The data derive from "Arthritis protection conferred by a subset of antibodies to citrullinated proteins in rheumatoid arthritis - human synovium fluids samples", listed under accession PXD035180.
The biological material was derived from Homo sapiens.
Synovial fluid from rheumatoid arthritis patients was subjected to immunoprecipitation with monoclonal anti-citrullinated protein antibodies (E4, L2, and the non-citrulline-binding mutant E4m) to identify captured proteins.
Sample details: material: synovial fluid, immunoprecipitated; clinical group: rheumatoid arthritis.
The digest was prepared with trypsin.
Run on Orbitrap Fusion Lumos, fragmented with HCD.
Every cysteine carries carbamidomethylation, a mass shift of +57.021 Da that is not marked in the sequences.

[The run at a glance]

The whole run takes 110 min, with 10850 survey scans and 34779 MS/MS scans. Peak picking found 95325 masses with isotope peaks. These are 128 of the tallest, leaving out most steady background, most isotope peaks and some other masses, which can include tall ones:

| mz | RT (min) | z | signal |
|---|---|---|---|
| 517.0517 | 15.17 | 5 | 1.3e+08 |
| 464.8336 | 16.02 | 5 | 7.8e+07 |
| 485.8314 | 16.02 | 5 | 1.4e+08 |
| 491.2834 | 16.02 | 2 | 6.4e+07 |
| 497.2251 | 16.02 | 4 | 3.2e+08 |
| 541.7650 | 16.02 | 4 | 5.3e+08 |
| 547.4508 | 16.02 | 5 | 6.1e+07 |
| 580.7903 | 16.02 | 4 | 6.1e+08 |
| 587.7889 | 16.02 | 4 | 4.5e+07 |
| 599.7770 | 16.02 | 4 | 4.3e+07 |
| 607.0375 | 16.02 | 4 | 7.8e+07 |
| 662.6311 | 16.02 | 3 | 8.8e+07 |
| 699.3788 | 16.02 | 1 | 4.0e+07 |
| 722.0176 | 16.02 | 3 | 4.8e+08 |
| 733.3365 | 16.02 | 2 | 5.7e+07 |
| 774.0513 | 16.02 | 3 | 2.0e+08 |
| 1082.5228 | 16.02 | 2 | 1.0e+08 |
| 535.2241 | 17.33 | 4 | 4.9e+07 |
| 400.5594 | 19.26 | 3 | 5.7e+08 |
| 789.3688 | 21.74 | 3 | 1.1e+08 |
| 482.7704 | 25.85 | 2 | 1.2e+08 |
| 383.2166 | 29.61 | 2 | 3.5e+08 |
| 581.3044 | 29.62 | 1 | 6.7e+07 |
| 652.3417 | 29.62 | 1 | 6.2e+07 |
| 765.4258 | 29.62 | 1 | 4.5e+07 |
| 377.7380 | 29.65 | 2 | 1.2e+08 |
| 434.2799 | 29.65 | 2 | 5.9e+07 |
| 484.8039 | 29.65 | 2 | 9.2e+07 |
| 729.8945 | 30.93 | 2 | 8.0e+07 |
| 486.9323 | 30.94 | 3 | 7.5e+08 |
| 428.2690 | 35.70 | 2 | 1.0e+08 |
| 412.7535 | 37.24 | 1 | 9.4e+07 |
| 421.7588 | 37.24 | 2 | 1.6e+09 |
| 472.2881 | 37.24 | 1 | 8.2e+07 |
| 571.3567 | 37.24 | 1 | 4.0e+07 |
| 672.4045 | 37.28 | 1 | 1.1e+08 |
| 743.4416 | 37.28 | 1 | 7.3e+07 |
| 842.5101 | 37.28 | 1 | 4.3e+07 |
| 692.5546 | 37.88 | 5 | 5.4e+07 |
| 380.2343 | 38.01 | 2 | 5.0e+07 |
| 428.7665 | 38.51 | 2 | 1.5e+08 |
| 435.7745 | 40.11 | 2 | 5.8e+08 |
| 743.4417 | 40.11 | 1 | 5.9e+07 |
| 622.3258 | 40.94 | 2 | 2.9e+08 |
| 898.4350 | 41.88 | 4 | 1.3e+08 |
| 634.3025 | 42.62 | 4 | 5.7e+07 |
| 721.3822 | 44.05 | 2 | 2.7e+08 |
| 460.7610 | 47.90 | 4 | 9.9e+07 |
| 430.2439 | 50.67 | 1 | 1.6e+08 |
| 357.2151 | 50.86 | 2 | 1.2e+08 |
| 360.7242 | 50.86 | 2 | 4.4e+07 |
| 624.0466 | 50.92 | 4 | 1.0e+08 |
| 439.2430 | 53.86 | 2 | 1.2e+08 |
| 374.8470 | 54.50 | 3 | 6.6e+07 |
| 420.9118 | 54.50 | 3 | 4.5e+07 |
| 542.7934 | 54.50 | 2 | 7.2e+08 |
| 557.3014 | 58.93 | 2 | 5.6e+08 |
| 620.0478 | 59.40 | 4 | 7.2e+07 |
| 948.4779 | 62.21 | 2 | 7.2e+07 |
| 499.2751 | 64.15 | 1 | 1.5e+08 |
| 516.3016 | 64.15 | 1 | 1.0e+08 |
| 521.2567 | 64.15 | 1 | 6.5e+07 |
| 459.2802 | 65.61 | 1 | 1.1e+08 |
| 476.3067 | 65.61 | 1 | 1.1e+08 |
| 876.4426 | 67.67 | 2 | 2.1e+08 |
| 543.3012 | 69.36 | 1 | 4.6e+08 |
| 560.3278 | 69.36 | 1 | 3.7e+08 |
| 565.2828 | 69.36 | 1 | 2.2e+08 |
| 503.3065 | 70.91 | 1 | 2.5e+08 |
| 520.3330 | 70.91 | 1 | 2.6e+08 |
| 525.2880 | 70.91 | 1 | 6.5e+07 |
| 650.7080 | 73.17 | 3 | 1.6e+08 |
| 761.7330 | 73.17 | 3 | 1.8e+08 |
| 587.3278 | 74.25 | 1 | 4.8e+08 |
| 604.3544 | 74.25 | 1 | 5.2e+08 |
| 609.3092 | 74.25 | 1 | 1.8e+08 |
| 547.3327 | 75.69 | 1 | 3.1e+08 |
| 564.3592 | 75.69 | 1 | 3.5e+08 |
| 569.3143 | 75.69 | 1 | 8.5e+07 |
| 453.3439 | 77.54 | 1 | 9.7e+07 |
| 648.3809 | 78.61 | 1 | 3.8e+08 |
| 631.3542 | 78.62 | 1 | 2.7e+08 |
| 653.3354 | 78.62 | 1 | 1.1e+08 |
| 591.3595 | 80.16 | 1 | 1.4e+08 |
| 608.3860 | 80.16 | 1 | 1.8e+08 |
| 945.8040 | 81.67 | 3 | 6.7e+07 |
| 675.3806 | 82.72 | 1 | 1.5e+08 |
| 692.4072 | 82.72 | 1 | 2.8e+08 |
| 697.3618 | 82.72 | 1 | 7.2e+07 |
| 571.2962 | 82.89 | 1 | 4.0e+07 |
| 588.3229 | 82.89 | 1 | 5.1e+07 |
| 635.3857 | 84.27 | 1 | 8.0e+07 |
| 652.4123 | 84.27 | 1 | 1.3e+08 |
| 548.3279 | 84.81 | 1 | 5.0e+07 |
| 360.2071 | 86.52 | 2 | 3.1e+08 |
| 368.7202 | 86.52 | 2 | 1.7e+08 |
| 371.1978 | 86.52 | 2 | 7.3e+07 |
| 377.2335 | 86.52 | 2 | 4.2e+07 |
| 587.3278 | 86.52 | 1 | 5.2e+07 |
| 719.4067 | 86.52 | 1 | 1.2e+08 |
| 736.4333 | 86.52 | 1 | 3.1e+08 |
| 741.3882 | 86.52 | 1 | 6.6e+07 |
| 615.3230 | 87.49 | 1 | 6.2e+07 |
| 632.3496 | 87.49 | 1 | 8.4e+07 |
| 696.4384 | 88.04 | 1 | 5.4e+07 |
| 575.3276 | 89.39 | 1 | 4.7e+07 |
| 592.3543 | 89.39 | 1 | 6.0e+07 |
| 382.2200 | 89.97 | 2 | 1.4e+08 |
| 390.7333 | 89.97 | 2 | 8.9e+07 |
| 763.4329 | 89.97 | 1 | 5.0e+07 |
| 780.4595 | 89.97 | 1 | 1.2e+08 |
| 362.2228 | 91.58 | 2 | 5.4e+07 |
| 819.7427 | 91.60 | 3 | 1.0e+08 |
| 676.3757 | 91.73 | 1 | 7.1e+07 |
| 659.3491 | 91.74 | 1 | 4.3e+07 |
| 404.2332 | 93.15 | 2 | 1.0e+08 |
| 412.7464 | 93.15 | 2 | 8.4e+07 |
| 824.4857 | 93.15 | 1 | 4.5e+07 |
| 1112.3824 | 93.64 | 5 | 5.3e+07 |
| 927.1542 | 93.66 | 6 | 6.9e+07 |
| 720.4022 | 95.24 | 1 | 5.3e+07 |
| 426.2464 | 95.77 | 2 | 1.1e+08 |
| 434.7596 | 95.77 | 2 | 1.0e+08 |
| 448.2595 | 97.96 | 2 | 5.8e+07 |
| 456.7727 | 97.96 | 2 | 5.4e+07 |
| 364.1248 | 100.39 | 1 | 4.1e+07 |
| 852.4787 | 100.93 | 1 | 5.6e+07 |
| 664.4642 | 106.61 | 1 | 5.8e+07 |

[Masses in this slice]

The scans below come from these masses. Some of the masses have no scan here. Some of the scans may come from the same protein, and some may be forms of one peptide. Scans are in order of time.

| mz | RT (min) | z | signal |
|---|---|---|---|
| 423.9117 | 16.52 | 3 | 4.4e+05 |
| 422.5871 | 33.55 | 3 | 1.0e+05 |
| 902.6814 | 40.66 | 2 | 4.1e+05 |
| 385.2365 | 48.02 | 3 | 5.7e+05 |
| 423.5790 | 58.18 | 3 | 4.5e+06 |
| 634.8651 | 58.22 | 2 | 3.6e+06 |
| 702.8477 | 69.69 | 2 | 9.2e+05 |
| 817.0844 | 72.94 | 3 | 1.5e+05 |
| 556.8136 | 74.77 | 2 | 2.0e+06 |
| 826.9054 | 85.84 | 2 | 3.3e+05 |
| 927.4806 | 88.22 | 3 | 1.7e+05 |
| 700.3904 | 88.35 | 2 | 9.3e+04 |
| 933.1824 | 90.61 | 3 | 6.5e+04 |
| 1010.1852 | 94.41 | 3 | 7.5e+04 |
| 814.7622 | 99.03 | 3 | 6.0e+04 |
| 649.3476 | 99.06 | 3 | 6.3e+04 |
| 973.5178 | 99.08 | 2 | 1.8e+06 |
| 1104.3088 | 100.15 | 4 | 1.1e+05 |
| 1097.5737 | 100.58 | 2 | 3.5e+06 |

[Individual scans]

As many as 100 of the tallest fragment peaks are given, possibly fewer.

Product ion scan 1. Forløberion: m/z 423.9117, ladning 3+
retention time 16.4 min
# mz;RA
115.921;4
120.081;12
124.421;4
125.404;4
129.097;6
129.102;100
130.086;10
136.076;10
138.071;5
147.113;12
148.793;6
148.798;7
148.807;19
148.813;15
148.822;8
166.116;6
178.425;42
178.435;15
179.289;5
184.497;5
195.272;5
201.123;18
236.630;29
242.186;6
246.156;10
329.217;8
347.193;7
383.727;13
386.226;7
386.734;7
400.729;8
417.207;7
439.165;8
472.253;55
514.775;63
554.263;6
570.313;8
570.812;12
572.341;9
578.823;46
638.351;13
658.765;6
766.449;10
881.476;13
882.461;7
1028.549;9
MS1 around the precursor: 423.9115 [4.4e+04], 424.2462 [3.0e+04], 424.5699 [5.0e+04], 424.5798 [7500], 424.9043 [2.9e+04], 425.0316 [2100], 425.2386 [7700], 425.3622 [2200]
Identified fragments:
| m/z | ion |
|---|---|
| 129.102 | y1-H2O |
| 514.775 | y8 2+ |
| 578.823 | y9 2+ |
| 383.727 | y6 2+ |
| 881.476 | y7 |
| 638.351 | y5 |
| 147.113 | y1 |
| 120.081 | immonium F |
| 766.449 | y6 |
| 130.086 | y1-NH3 |
| 136.076 | immonium Y |
| 1028.549 | y8 |
| 570.313 | y9-NH3 2+ |
| 347.193 | y3 |
| 242.186 | b2 |
| 554.263 | int FDKY |
Rank 1: IKFDKYKAEK (confident, 99%)
Source protein: Apolipoprotein B-100 (APOB, P04114)

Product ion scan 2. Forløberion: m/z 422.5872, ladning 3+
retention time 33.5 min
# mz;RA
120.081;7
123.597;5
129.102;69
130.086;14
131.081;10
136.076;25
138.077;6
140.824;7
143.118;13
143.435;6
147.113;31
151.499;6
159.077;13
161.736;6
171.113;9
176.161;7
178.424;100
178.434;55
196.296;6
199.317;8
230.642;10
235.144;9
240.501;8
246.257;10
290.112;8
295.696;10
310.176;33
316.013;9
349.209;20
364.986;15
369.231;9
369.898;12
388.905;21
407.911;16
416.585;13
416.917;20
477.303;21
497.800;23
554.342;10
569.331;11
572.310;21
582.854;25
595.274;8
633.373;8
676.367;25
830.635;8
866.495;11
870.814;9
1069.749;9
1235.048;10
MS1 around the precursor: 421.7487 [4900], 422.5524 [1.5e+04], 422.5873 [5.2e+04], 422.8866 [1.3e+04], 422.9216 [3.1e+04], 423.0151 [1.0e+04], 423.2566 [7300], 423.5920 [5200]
Identified fragments:
| m/z | ion |
|---|---|
| 129.102 | y1-H2O |
| 147.113 | y1 |
| 676.367 | b6 |
| 582.854 | y10 2+ |
| 497.800 | y8 2+ |
| 477.303 | y4 |
| 388.905 | y10 3+ |
| 349.209 | y3 |
| 416.917 | prec-H2O 3+ isotope |
| 130.086 | y1-NH3 |
| 416.585 | prec-H2O 3+ |
| 159.077 | b2 |
| 369.898 | y9 3+ |
| 866.495 | y7 |
| 295.696 | y5 2+ |
| 131.081 | a2 |
| 230.642 | y4-NH3 2+ |
| 554.342 | y9 2+ |
| 369.231 | y6 2+ |
| 633.373 | prec 2+ |
| 120.081 | immonium F |
Rank 1: TGLKEFLKTTK (confident, 99%)
Source protein: Apolipoprotein B-100 (APOB, P04114)

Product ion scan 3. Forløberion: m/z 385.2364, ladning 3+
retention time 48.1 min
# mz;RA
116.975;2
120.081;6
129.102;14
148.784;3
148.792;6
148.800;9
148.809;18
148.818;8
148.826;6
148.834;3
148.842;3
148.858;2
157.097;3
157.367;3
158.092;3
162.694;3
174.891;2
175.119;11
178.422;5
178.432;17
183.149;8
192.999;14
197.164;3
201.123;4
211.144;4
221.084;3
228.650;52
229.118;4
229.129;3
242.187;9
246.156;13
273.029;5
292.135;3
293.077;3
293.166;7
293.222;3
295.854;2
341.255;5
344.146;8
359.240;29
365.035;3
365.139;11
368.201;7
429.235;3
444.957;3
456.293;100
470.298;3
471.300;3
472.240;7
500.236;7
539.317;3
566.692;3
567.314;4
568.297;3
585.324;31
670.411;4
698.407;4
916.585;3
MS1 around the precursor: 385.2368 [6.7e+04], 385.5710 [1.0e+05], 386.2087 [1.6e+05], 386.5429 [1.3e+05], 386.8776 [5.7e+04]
Identified fragments:
| m/z | ion |
|---|---|
| 456.293 | y4 |
| 228.650 | y4 2+ |
| 585.324 | b5 |
| 359.240 | y3 |
| 246.156 | y2 |
| 175.119 | y1 |
| 242.187 | b2 |
| 344.146 | int VED |
| 183.149 | int IP-CO |
| 293.166 | b5 2+ |
| 472.240 | int KVED |
| 341.255 | b3 |
| 698.407 | b6 |
| 211.144 | int IP |
| 670.411 | a6 |
| 229.118 | int VE |
| 567.314 | b5-H2O |
| 201.123 | int VE-CO |
| 470.298 | b4 |
| 158.092 | y1-NH3 |
| 229.129 | y2-NH3 |
| 568.297 | b5-NH3 |
Rank 1: LKVEDIPLAR (confident, 99%)
Source protein: Apolipoprotein B-100 (APOB, P04114)

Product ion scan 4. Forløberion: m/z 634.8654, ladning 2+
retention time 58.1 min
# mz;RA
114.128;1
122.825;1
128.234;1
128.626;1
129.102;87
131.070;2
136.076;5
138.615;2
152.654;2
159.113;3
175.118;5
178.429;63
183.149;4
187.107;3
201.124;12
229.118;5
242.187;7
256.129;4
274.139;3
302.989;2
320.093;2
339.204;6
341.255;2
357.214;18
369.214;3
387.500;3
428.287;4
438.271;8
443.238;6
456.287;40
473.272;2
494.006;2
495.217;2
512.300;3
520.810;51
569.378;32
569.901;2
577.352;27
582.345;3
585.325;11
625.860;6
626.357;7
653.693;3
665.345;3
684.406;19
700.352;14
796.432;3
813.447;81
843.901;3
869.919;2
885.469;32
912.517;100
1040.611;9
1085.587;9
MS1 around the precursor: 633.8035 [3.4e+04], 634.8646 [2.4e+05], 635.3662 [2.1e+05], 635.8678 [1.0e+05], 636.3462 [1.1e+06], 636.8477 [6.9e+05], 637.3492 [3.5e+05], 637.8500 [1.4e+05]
Relative to scan 3, the neutral mass is about 115.03 Da heavier. The peaks in common include that scan's y1. Shifted by that mass: scan 3's b2 to 357.214 (b3 here), b3 to 456.287 (b4 here), b4 to 585.325 (b5 here), b5 to 700.352 (b6 here).
Identified fragments:
| m/z | ion |
|---|---|
| 912.517 | y8 |
| 520.810 | y9 2+ |
| 456.287 | b4 |
| 569.378 | y5 |
| 577.352 | y10 2+ |
| 684.406 | y6 |
| 357.214 | b3 |
| 700.352 | b6 |
| 201.124 | a2 |
| 585.325 | b5 |
| 1040.611 | y9 |
| 438.271 | b4-H2O |
| 626.357 | prec-NH3 2+ |
| 242.187 | int LK |
| 625.860 | prec-H2O 2+ |
| 339.204 | b3-H2O |
| 175.118 | y1 |
| 229.118 | b2 |
| 428.287 | a4 |
| 512.300 | y9-NH3 2+ |
| 341.255 | int LKV |
Rank 1: DLKVEDIPLAR (confident, 99%)
Source protein: Apolipoprotein B-100 (APOB, P04114)

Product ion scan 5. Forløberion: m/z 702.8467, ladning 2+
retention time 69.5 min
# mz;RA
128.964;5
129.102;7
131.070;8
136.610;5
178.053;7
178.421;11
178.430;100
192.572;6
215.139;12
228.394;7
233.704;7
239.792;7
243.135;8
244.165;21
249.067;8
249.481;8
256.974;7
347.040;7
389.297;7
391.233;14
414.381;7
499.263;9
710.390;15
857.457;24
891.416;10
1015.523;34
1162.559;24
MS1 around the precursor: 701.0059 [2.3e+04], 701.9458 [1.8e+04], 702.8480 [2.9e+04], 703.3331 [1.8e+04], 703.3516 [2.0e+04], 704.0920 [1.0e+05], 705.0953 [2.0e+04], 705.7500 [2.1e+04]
Identified fragments:
| m/z | ion |
|---|---|
| 1015.523 | y9 |
| 857.457 | y7 |
| 1162.559 | y10 |
| 244.165 | y2 |
| 710.390 | y6 |
| 391.233 | y3 |
| 215.139 | a2 |
| 499.263 | y9-H2O 2+ |
| 243.135 | b2 |
| 129.102 | y1-H2O |
Rank 1: IEM(ox)SAFGYVFPK (confident, 99%)
Source protein: Apolipoprotein B-100 (APOB, P04114)

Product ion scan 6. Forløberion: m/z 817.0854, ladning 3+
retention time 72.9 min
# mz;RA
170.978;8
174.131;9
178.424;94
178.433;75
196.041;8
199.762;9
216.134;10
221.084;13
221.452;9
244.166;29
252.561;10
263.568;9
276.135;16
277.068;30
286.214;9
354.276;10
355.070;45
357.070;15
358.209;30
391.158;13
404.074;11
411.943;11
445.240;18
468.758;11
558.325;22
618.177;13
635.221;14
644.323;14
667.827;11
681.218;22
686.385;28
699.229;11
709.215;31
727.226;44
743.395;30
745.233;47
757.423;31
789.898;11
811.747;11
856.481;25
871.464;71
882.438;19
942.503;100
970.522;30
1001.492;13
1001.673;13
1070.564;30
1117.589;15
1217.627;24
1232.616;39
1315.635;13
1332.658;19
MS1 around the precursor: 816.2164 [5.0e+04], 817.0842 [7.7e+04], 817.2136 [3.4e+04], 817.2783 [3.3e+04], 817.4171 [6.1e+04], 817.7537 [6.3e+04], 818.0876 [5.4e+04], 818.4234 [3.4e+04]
Identified fragments:
| m/z | ion |
|---|---|
| 942.503 | y9 |
| 871.464 | y8 |
| 1232.616 | b11 |
| 757.423 | y7 |
| 743.395 | b7 |
| 970.522 | b9 |
| 1070.564 | y10 |
| 358.209 | y3 |
| 244.166 | y2 |
| 686.385 | y6 |
| 856.481 | b8 |
| 1217.627 | y11 |
| 558.325 | y5 |
| 882.438 | b16 2+ |
| 1332.658 | y12 |
| 445.240 | y4 |
| 276.135 | int FQ |
| 1117.589 | b10 |
| 644.323 | b6 |
| 1315.635 | y12-NH3 |
| 789.898 | b14 2+ |
| 216.134 | int SK |
Rank 1: GESKLEVLNFDFQANAQLSNPK (confident, 99%)
Source protein: Apolipoprotein B-100 (APOB, P04114)

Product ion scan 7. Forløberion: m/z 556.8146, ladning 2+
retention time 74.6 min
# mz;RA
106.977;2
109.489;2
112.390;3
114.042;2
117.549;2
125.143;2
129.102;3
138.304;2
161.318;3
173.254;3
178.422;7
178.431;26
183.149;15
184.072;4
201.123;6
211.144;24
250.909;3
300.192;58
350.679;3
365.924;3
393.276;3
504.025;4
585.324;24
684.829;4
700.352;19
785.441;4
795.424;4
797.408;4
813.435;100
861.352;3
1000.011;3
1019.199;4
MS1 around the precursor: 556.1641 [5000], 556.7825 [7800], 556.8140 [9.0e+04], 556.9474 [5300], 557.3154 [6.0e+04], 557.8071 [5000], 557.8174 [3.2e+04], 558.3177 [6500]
Identified fragments:
| m/z | ion |
|---|---|
| 813.435 | b7 |
| 300.192 | y3 |
| 585.324 | b5 |
| 211.144 | int IP |
| 700.352 | b6 |
| 183.149 | int IP-CO |
| 201.123 | a2 |
| 785.441 | a7 |
| 795.424 | b7-H2O |
| 350.679 | b6 2+ |
Rank 1: DLKVEDIPLA (likely, 65%)
Source protein: Apolipoprotein B-100 (APOB, P04114), if the peptide is right

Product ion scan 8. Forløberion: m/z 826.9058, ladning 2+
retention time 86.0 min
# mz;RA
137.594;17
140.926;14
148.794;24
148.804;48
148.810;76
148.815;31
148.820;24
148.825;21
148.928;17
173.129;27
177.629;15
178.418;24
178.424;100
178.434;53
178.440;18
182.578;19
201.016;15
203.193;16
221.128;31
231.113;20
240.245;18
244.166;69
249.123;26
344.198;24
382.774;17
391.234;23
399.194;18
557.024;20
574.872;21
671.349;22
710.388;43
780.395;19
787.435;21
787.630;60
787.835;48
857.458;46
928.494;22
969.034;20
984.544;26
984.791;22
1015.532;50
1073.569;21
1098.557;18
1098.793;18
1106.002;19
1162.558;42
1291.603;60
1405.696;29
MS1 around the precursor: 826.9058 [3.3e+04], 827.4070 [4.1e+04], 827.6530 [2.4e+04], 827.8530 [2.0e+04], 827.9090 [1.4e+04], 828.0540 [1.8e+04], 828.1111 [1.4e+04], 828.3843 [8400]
Compared with scan 5, the neutral mass is about 248.12 Da heavier. Shared peaks include that scan's y2, y3, y6, y7, y9 and y10.
Identified fragments:
| m/z | ion |
|---|---|
| 244.166 | y2 |
| 1291.603 | y11 |
| 1015.532 | y9 |
| 857.458 | y7 |
| 710.388 | y6 |
| 1162.558 | y10 |
| 221.128 | a2 |
| 249.123 | b2 |
| 344.198 | b3-H2O |
| 391.234 | y3 |
| 928.494 | y8 |
| 231.113 | b2-H2O |
| 1098.557 | y10-CH4SO |
Rank 1: FTIEM(ox)SAFGYVFPK (confident, 99%)
Source protein: Apolipoprotein B-100 (APOB, P04114)

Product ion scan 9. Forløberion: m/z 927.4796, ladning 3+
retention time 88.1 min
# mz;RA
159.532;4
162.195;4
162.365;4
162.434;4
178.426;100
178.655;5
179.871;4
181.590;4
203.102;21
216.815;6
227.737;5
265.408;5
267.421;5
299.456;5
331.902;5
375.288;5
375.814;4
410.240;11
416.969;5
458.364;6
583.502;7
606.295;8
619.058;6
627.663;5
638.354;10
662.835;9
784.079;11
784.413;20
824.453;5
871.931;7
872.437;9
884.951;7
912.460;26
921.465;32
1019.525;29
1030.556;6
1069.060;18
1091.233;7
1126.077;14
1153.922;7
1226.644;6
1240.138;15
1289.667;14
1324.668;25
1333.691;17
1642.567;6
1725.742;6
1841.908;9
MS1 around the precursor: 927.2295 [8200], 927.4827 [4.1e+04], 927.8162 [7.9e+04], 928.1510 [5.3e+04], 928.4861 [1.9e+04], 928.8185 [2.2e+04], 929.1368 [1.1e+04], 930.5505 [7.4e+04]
Identified fragments:
| m/z | ion |
|---|---|
| 921.465 | b16 2+ |
| 1019.525 | b18 2+ |
| 912.460 | b16-H2O 2+ |
| 1324.668 | b11 |
| 203.102 | y2 |
| 1069.060 | b19 2+ |
| 1240.138 | b22 2+ |
| 1126.077 | b20 2+ |
| 1289.667 | b23 2+ |
| 410.240 | int PVVN |
| 638.354 | int PVVNVE |
| 1841.908 | b16 |
| 662.835 | b11 2+ |
| 872.437 | b15 2+ isotope |
| 606.295 | b10 2+ |
| 871.931 | b15 2+ |
| 824.453 | y8-H2O |
Rank 1: SHDELPRTFQIPGYTVPVVNVEVSP (probable, 90%)
Source protein: Apolipoprotein B-100 (APOB, P04114)

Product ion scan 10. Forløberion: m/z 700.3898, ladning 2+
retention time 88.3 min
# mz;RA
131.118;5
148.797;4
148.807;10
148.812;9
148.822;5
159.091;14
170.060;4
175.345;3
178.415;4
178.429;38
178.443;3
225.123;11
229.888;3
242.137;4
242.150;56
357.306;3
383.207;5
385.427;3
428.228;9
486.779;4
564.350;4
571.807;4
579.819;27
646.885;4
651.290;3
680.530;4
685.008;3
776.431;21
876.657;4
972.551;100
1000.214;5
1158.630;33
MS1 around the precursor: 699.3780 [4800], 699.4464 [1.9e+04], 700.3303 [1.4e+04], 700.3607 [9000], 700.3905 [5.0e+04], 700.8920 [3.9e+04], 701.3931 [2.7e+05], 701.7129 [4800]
Identified fragments:
| m/z | ion |
|---|---|
| 972.551 | y8 |
| 242.150 | b2 |
| 1158.630 | y9 |
| 579.819 | y9 2+ |
| 776.431 | y6 |
| 159.091 | immonium W |
| 225.123 | b2-NH3 |
| 428.228 | b3 |
| 383.207 | int WPV |
| 486.779 | y8 2+ |
| 564.350 | y4 |
Rank 1: LQWPVPDIYLR (likely, 75%)
Source protein: Apolipoprotein B-100 (APOB, P04114), if the peptide is right

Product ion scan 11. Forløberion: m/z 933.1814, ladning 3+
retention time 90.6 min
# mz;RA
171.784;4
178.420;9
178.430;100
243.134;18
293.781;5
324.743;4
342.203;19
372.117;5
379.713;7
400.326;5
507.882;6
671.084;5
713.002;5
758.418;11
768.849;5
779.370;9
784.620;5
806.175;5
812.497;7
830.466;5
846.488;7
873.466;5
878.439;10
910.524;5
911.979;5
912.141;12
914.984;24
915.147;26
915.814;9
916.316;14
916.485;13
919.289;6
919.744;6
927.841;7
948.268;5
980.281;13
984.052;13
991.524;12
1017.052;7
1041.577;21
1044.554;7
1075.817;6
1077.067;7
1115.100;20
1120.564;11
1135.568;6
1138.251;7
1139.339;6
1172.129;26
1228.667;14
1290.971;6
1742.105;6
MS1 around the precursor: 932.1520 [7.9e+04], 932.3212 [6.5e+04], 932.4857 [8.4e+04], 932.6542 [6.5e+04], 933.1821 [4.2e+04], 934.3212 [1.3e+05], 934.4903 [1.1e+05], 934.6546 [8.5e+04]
Identified fragments:
| m/z | ion |
|---|---|
| 1172.129 | y21 2+ |
| 1041.577 | y19 2+ |
| 1115.100 | y20 2+ |
| 342.203 | b3 |
| 243.134 | b2 |
| 1228.667 | y22 2+ |
| 984.052 | y18 2+ |
| 1120.564 | b20-NH3 2+ |
| 846.488 | y16 2+ |
| 910.524 | y17 2+ |
Rank 1: LEVLNFDFQANAQLSNPKINPLALK (probable, 90%)
Source protein: Apolipoprotein B-100 (APOB, P04114)

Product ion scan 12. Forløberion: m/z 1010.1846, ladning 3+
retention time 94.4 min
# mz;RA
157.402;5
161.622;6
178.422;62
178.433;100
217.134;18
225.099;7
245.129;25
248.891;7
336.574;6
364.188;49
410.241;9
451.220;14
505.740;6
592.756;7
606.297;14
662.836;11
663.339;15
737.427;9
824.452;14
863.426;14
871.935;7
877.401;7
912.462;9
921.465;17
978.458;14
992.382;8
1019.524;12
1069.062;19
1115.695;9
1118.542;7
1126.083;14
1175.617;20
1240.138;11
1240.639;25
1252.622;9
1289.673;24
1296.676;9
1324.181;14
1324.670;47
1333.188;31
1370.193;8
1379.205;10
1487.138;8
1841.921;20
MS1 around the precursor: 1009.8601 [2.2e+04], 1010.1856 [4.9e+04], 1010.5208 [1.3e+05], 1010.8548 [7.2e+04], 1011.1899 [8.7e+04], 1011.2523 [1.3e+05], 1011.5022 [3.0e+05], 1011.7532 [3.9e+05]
Against scan 9, the neutral mass is about 248.12 Da heavier. The peaks in common include scan 9's b15 2+, b16, b16 2+, b18 2+, b19 2+, b20 2+, b22 2+ and b23 2+. Moved by the same mass: that scan's y2 to 451.220 (y4 here).
Identified fragments:
| m/z | ion |
|---|---|
| 364.188 | y3 |
| 1324.670 | b11 |
| 1333.188 | b24 2+ |
| 1240.639 | b22 2+ isotope |
| 245.129 | int PF |
| 1289.673 | b23 2+ |
| 1175.617 | b21 2+ |
| 1841.921 | b16 |
| 1069.062 | b19 2+ |
| 217.134 | int PF-CO |
| 921.465 | b16 2+ |
| 663.339 | b11 2+ isotope |
| 451.220 | y4 |
| 606.297 | b10 2+ |
| 1126.083 | b20 2+ |
| 1324.181 | b24-H2O 2+ |
| 1019.524 | b18 2+ |
| 1240.138 | b22 2+ |
| 662.836 | b11 2+ |
| 912.462 | b16-H2O 2+ |
| 410.241 | int PVVN |
| 1296.676 | a11 |
| 225.099 | b2 |
| 871.935 | b15 2+ |
Rank 1: SHDELPRTFQIPGYTVPVVNVEVSPFT (probable, 90%)
Source protein: Apolipoprotein B-100 (APOB, P04114)

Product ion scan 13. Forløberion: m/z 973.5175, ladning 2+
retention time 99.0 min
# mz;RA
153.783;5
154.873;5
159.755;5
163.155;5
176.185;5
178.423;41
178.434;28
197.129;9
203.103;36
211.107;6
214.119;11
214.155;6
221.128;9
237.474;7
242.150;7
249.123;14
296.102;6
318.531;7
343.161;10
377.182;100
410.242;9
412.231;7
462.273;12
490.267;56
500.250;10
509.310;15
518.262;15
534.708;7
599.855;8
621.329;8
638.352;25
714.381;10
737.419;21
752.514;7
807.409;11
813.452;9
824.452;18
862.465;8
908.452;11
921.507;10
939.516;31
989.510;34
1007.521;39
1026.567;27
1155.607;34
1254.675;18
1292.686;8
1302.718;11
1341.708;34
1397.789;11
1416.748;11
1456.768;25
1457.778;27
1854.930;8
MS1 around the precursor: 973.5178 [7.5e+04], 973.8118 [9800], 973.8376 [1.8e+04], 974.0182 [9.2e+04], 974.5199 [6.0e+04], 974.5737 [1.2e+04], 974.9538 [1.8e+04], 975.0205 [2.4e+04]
Relative to scan 9, this peptide measures about 834.40 Da lighter. The peaks in common include that scan's y2. Shifted by that mass: scan 9's b11 to 490.267 (b4 here), b16 to 1007.521 (b9 here).
Identified fragments:
| m/z | ion |
|---|---|
| 377.182 | b3 |
| 490.267 | b4 |
| 1007.521 | b9 |
| 203.103 | y2 |
| 989.510 | b9-H2O |
| 1341.708 | y13-H2O |
| 939.516 | y9 |
| 1457.778 | y14 isotope |
| 638.352 | int PVVNVE |
| 1456.768 | y14 |
| 824.452 | y8-H2O |
| 509.310 | int PVVNV |
| 518.262 | int PGYTV |
| 249.123 | b2 |
| 462.273 | a4 |
| 807.409 | b7 |
| 214.119 | int VN |
| 1302.718 | b12 |
| 908.452 | b8 |
| 1416.748 | b13 |
| 343.161 | int NVE |
| 921.507 | y9-H2O |
| 221.128 | a2 |
| 410.242 | int PVVN |
| 197.129 | int VP |
| 242.150 | int QI |
| 214.155 | int QI-CO |
Rank 1: TFQIPGYTVPVVNVEVSP (confident, 99%)
Source protein: Apolipoprotein B-100 (APOB, P04114)

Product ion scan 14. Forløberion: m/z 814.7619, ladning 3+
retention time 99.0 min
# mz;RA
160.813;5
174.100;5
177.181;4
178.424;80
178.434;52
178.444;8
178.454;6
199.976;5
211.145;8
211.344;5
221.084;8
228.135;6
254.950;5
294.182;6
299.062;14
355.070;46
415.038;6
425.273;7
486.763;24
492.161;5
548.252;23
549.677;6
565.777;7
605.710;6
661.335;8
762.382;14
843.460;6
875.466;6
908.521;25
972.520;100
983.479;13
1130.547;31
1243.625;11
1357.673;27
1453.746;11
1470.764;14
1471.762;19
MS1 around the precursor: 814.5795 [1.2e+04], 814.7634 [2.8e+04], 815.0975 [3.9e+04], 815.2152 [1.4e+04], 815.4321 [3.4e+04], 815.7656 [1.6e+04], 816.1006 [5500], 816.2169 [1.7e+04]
Identified fragments:
| m/z | ion |
|---|---|
| 972.520 | y8 |
| 1130.547 | b11 |
| 1357.673 | b13 |
| 908.521 | y8-CH4SO |
| 486.763 | y8 2+ |
| 548.252 | y4 |
| 1471.762 | b14 isotope |
| 1470.764 | b14 |
| 762.382 | y6 |
| 983.479 | b10 |
| 1453.746 | b14-NH3 |
| 1243.625 | b12 |
| 661.335 | y5 |
| 211.145 | int IP |
| 425.273 | int IPLT |
| 228.135 | int IN |
| 875.466 | y7 |
Rank 1: VGINGEANLDFLNIPLTIPEM(ox)R (probable, 90%)
Source protein: Apolipoprotein B-100 (APOB, P04114)

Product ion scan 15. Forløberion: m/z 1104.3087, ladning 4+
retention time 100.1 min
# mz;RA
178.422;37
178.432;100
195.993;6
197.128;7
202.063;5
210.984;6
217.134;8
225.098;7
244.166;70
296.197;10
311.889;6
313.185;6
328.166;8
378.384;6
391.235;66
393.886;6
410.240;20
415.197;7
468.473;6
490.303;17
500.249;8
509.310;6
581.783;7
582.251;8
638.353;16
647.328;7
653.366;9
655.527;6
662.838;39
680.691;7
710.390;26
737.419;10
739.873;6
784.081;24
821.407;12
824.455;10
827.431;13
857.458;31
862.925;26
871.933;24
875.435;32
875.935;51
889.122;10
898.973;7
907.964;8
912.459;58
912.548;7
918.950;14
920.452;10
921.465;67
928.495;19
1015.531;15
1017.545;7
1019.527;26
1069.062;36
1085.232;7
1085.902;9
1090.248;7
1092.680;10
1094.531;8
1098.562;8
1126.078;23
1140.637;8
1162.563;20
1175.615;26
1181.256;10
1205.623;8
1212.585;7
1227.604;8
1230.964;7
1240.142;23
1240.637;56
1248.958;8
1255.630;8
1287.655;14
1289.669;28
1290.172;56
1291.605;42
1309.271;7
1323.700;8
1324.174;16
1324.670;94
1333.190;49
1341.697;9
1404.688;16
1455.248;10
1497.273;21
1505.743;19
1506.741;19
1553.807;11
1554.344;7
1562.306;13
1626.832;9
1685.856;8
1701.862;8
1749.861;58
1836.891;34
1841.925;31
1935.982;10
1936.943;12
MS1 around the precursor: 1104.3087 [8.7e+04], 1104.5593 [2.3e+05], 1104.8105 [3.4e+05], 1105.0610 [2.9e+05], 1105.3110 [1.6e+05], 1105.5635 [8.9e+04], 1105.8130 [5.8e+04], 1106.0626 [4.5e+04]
Compared with scan 8, the neutral mass is about 2761.41 Da heavier. The peaks in common include that scan's y2, y3, y6, y7, y8, y9, y10 and y11.
Identified fragments:
| m/z | ion |
|---|---|
| 1324.670 | b11 |
| 244.166 | y2 |
| 921.465 | b16 2+ |
| 391.235 | y3 |
| 1749.861 | y15 |
| 912.459 | b16-H2O 2+ |
| 1240.637 | b22 2+ isotope |
| 1290.172 | b23 2+ isotope |
| 875.935 | y15 2+ isotope |
| 1333.190 | b24 2+ |
| 1291.605 | y11 |
| 662.838 | b11 2+ |
| 1069.062 | b19 2+ |
| 1836.891 | y16 |
| 875.435 | y15 2+ |
| 857.458 | y7 |
| 1841.925 | b16 |
| 1289.669 | b23 2+ |
| 710.390 | y6 |
| 1175.615 | b21 2+ |
| 862.925 | b15-H2O 2+ |
| 1019.527 | b18 2+ |
| 784.081 | b21 3+ |
| 871.933 | b15 2+ |
| 1240.142 | b22 2+ |
| 1126.078 | b20 2+ |
| 410.240 | int PVVN |
| 1162.563 | y10 |
| 1506.741 | y13 isotope |
| 1505.743 | y13 |
| 928.495 | y8 |
| 490.303 | y4 |
| 1324.174 | b24-H2O 2+ |
| 638.353 | int PVVNVE |
| 1404.688 | y12 |
| 1015.531 | y9 |
| 918.950 | y16 2+ |
| 1562.306 | b28 2+ |
| 821.407 | b14 2+ |
| 1553.807 | b28-NH3 2+ |
| 889.122 | b24 3+ |
| 1455.248 | b26 2+ |
| 296.197 | int VPV |
| 1626.832 | b29 2+ |
| 653.366 | y5 |
| 1227.604 | y11-CH4SO |
| 582.251 | b5 |
| 1685.856 | y15-CH4SO |
| 1098.562 | y10-CH4SO |
| 225.098 | b2 |
| 581.783 | y10 2+ |
| 197.128 | int VP |
| 313.185 | int VVN |
| 739.873 | b13 2+ |
| 509.310 | int PVVNV |
Rank 1: SHDELPRTFQIPGYTVPVVNVEVSPFTIEM(ox)SAFGYVFPK (confident, 99%)
Source protein: Apolipoprotein B-100 (APOB, P04114)

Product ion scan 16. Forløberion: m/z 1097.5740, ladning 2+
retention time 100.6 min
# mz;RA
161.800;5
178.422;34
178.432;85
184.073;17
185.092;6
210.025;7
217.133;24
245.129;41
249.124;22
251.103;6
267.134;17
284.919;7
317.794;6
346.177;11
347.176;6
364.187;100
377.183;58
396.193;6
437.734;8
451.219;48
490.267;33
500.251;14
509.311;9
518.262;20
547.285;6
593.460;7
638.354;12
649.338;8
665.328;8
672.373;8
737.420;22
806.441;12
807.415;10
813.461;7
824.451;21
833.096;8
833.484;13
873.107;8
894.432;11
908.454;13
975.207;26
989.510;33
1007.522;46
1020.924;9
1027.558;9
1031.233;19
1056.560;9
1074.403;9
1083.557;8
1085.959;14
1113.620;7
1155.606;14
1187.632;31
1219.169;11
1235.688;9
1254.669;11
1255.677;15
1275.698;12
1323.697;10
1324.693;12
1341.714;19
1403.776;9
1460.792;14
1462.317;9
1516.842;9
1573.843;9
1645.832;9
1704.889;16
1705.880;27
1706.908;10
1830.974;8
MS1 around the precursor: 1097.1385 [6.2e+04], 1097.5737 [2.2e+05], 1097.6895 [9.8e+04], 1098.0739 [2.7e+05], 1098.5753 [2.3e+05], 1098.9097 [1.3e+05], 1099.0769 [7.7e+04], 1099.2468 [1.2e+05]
Against scan 13, this peptide measures about 248.11 Da heavier. The peaks in common include scan 13's b2, b3, b4, b8 and b9. Moved by the same mass: that scan's y2 to 451.219 (y4 here), y9 to 1187.632 (y11 here), y14 to 1704.889 (y16 here).
Identified fragments:
| m/z | ion |
|---|---|
| 364.187 | y3 |
| 377.183 | b3 |
| 451.219 | y4 |
| 1007.522 | b9 |
| 490.267 | b4 |
| 989.510 | b9-H2O |
| 1187.632 | y11 |
| 1705.880 | y16 isotope |
| 249.124 | b2 |
| 518.262 | int PGYTV |
| 267.134 | y2 |
| 1704.889 | y16 |
| 908.454 | b8 |
| 638.354 | int PVVNVE |
| 346.177 | y3-H2O |
| 509.311 | int PVVNV |
| 1830.974 | b17 |
Rank 1: TFQIPGYTVPVVNVEVSPFT (probable, 90%)
Source protein: Apolipoprotein B-100 (APOB, P04114)

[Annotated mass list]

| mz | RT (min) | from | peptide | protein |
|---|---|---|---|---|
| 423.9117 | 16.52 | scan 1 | IKFDKYKAEK | APOB |
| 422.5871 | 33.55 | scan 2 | TGLKEFLKTTK | APOB |
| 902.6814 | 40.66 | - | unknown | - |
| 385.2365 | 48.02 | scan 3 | LKVEDIPLAR | APOB |
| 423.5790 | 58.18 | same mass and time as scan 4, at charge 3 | DLKVEDIPLAR | APOB |
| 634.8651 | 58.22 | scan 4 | DLKVEDIPLAR | APOB |
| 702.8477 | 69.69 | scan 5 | IEM(ox)SAFGYVFPK | APOB |
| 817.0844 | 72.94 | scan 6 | GESKLEVLNFDFQANAQLSNPK | APOB |
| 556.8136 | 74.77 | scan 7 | DLKVEDIPLA (uncertain) | APOB, if the peptide is right |
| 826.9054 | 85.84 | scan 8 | FTIEM(ox)SAFGYVFPK | APOB |
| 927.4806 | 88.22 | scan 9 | SHDELPRTFQIPGYTVPVVNVEVSP | APOB |
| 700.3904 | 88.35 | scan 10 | LQWPVPDIYLR (uncertain) | APOB, if the peptide is right |
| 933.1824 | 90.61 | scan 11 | LEVLNFDFQANAQLSNPKINPLALK | APOB |
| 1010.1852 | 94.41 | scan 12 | SHDELPRTFQIPGYTVPVVNVEVSPFT | APOB |
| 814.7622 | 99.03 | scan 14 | VGINGEANLDFLNIPLTIPEM(ox)R | APOB |
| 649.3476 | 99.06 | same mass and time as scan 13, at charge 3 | TFQIPGYTVPVVNVEVSP | APOB |
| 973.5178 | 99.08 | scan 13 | TFQIPGYTVPVVNVEVSP | APOB |
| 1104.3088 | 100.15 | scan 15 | SHDELPRTFQIPGYTVPVVNVEVSPFTIEM(ox)SAFGYVFPK | APOB |
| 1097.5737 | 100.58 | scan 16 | TFQIPGYTVPVVNVEVSPFT | APOB |

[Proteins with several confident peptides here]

- Scans 1, 2, 3, 4, 5, 6, 8, 9, 11, 12, 13, 14, 15 and 16: 14 peptides of Apolipoprotein B-100 (APOB, P04114). These scans cover residues 2695-2705, 2797-2825, 3115-3136, 3156-3166 and 3228-3276 of its 4563 residues. Scans 7 and 10 may belong here too.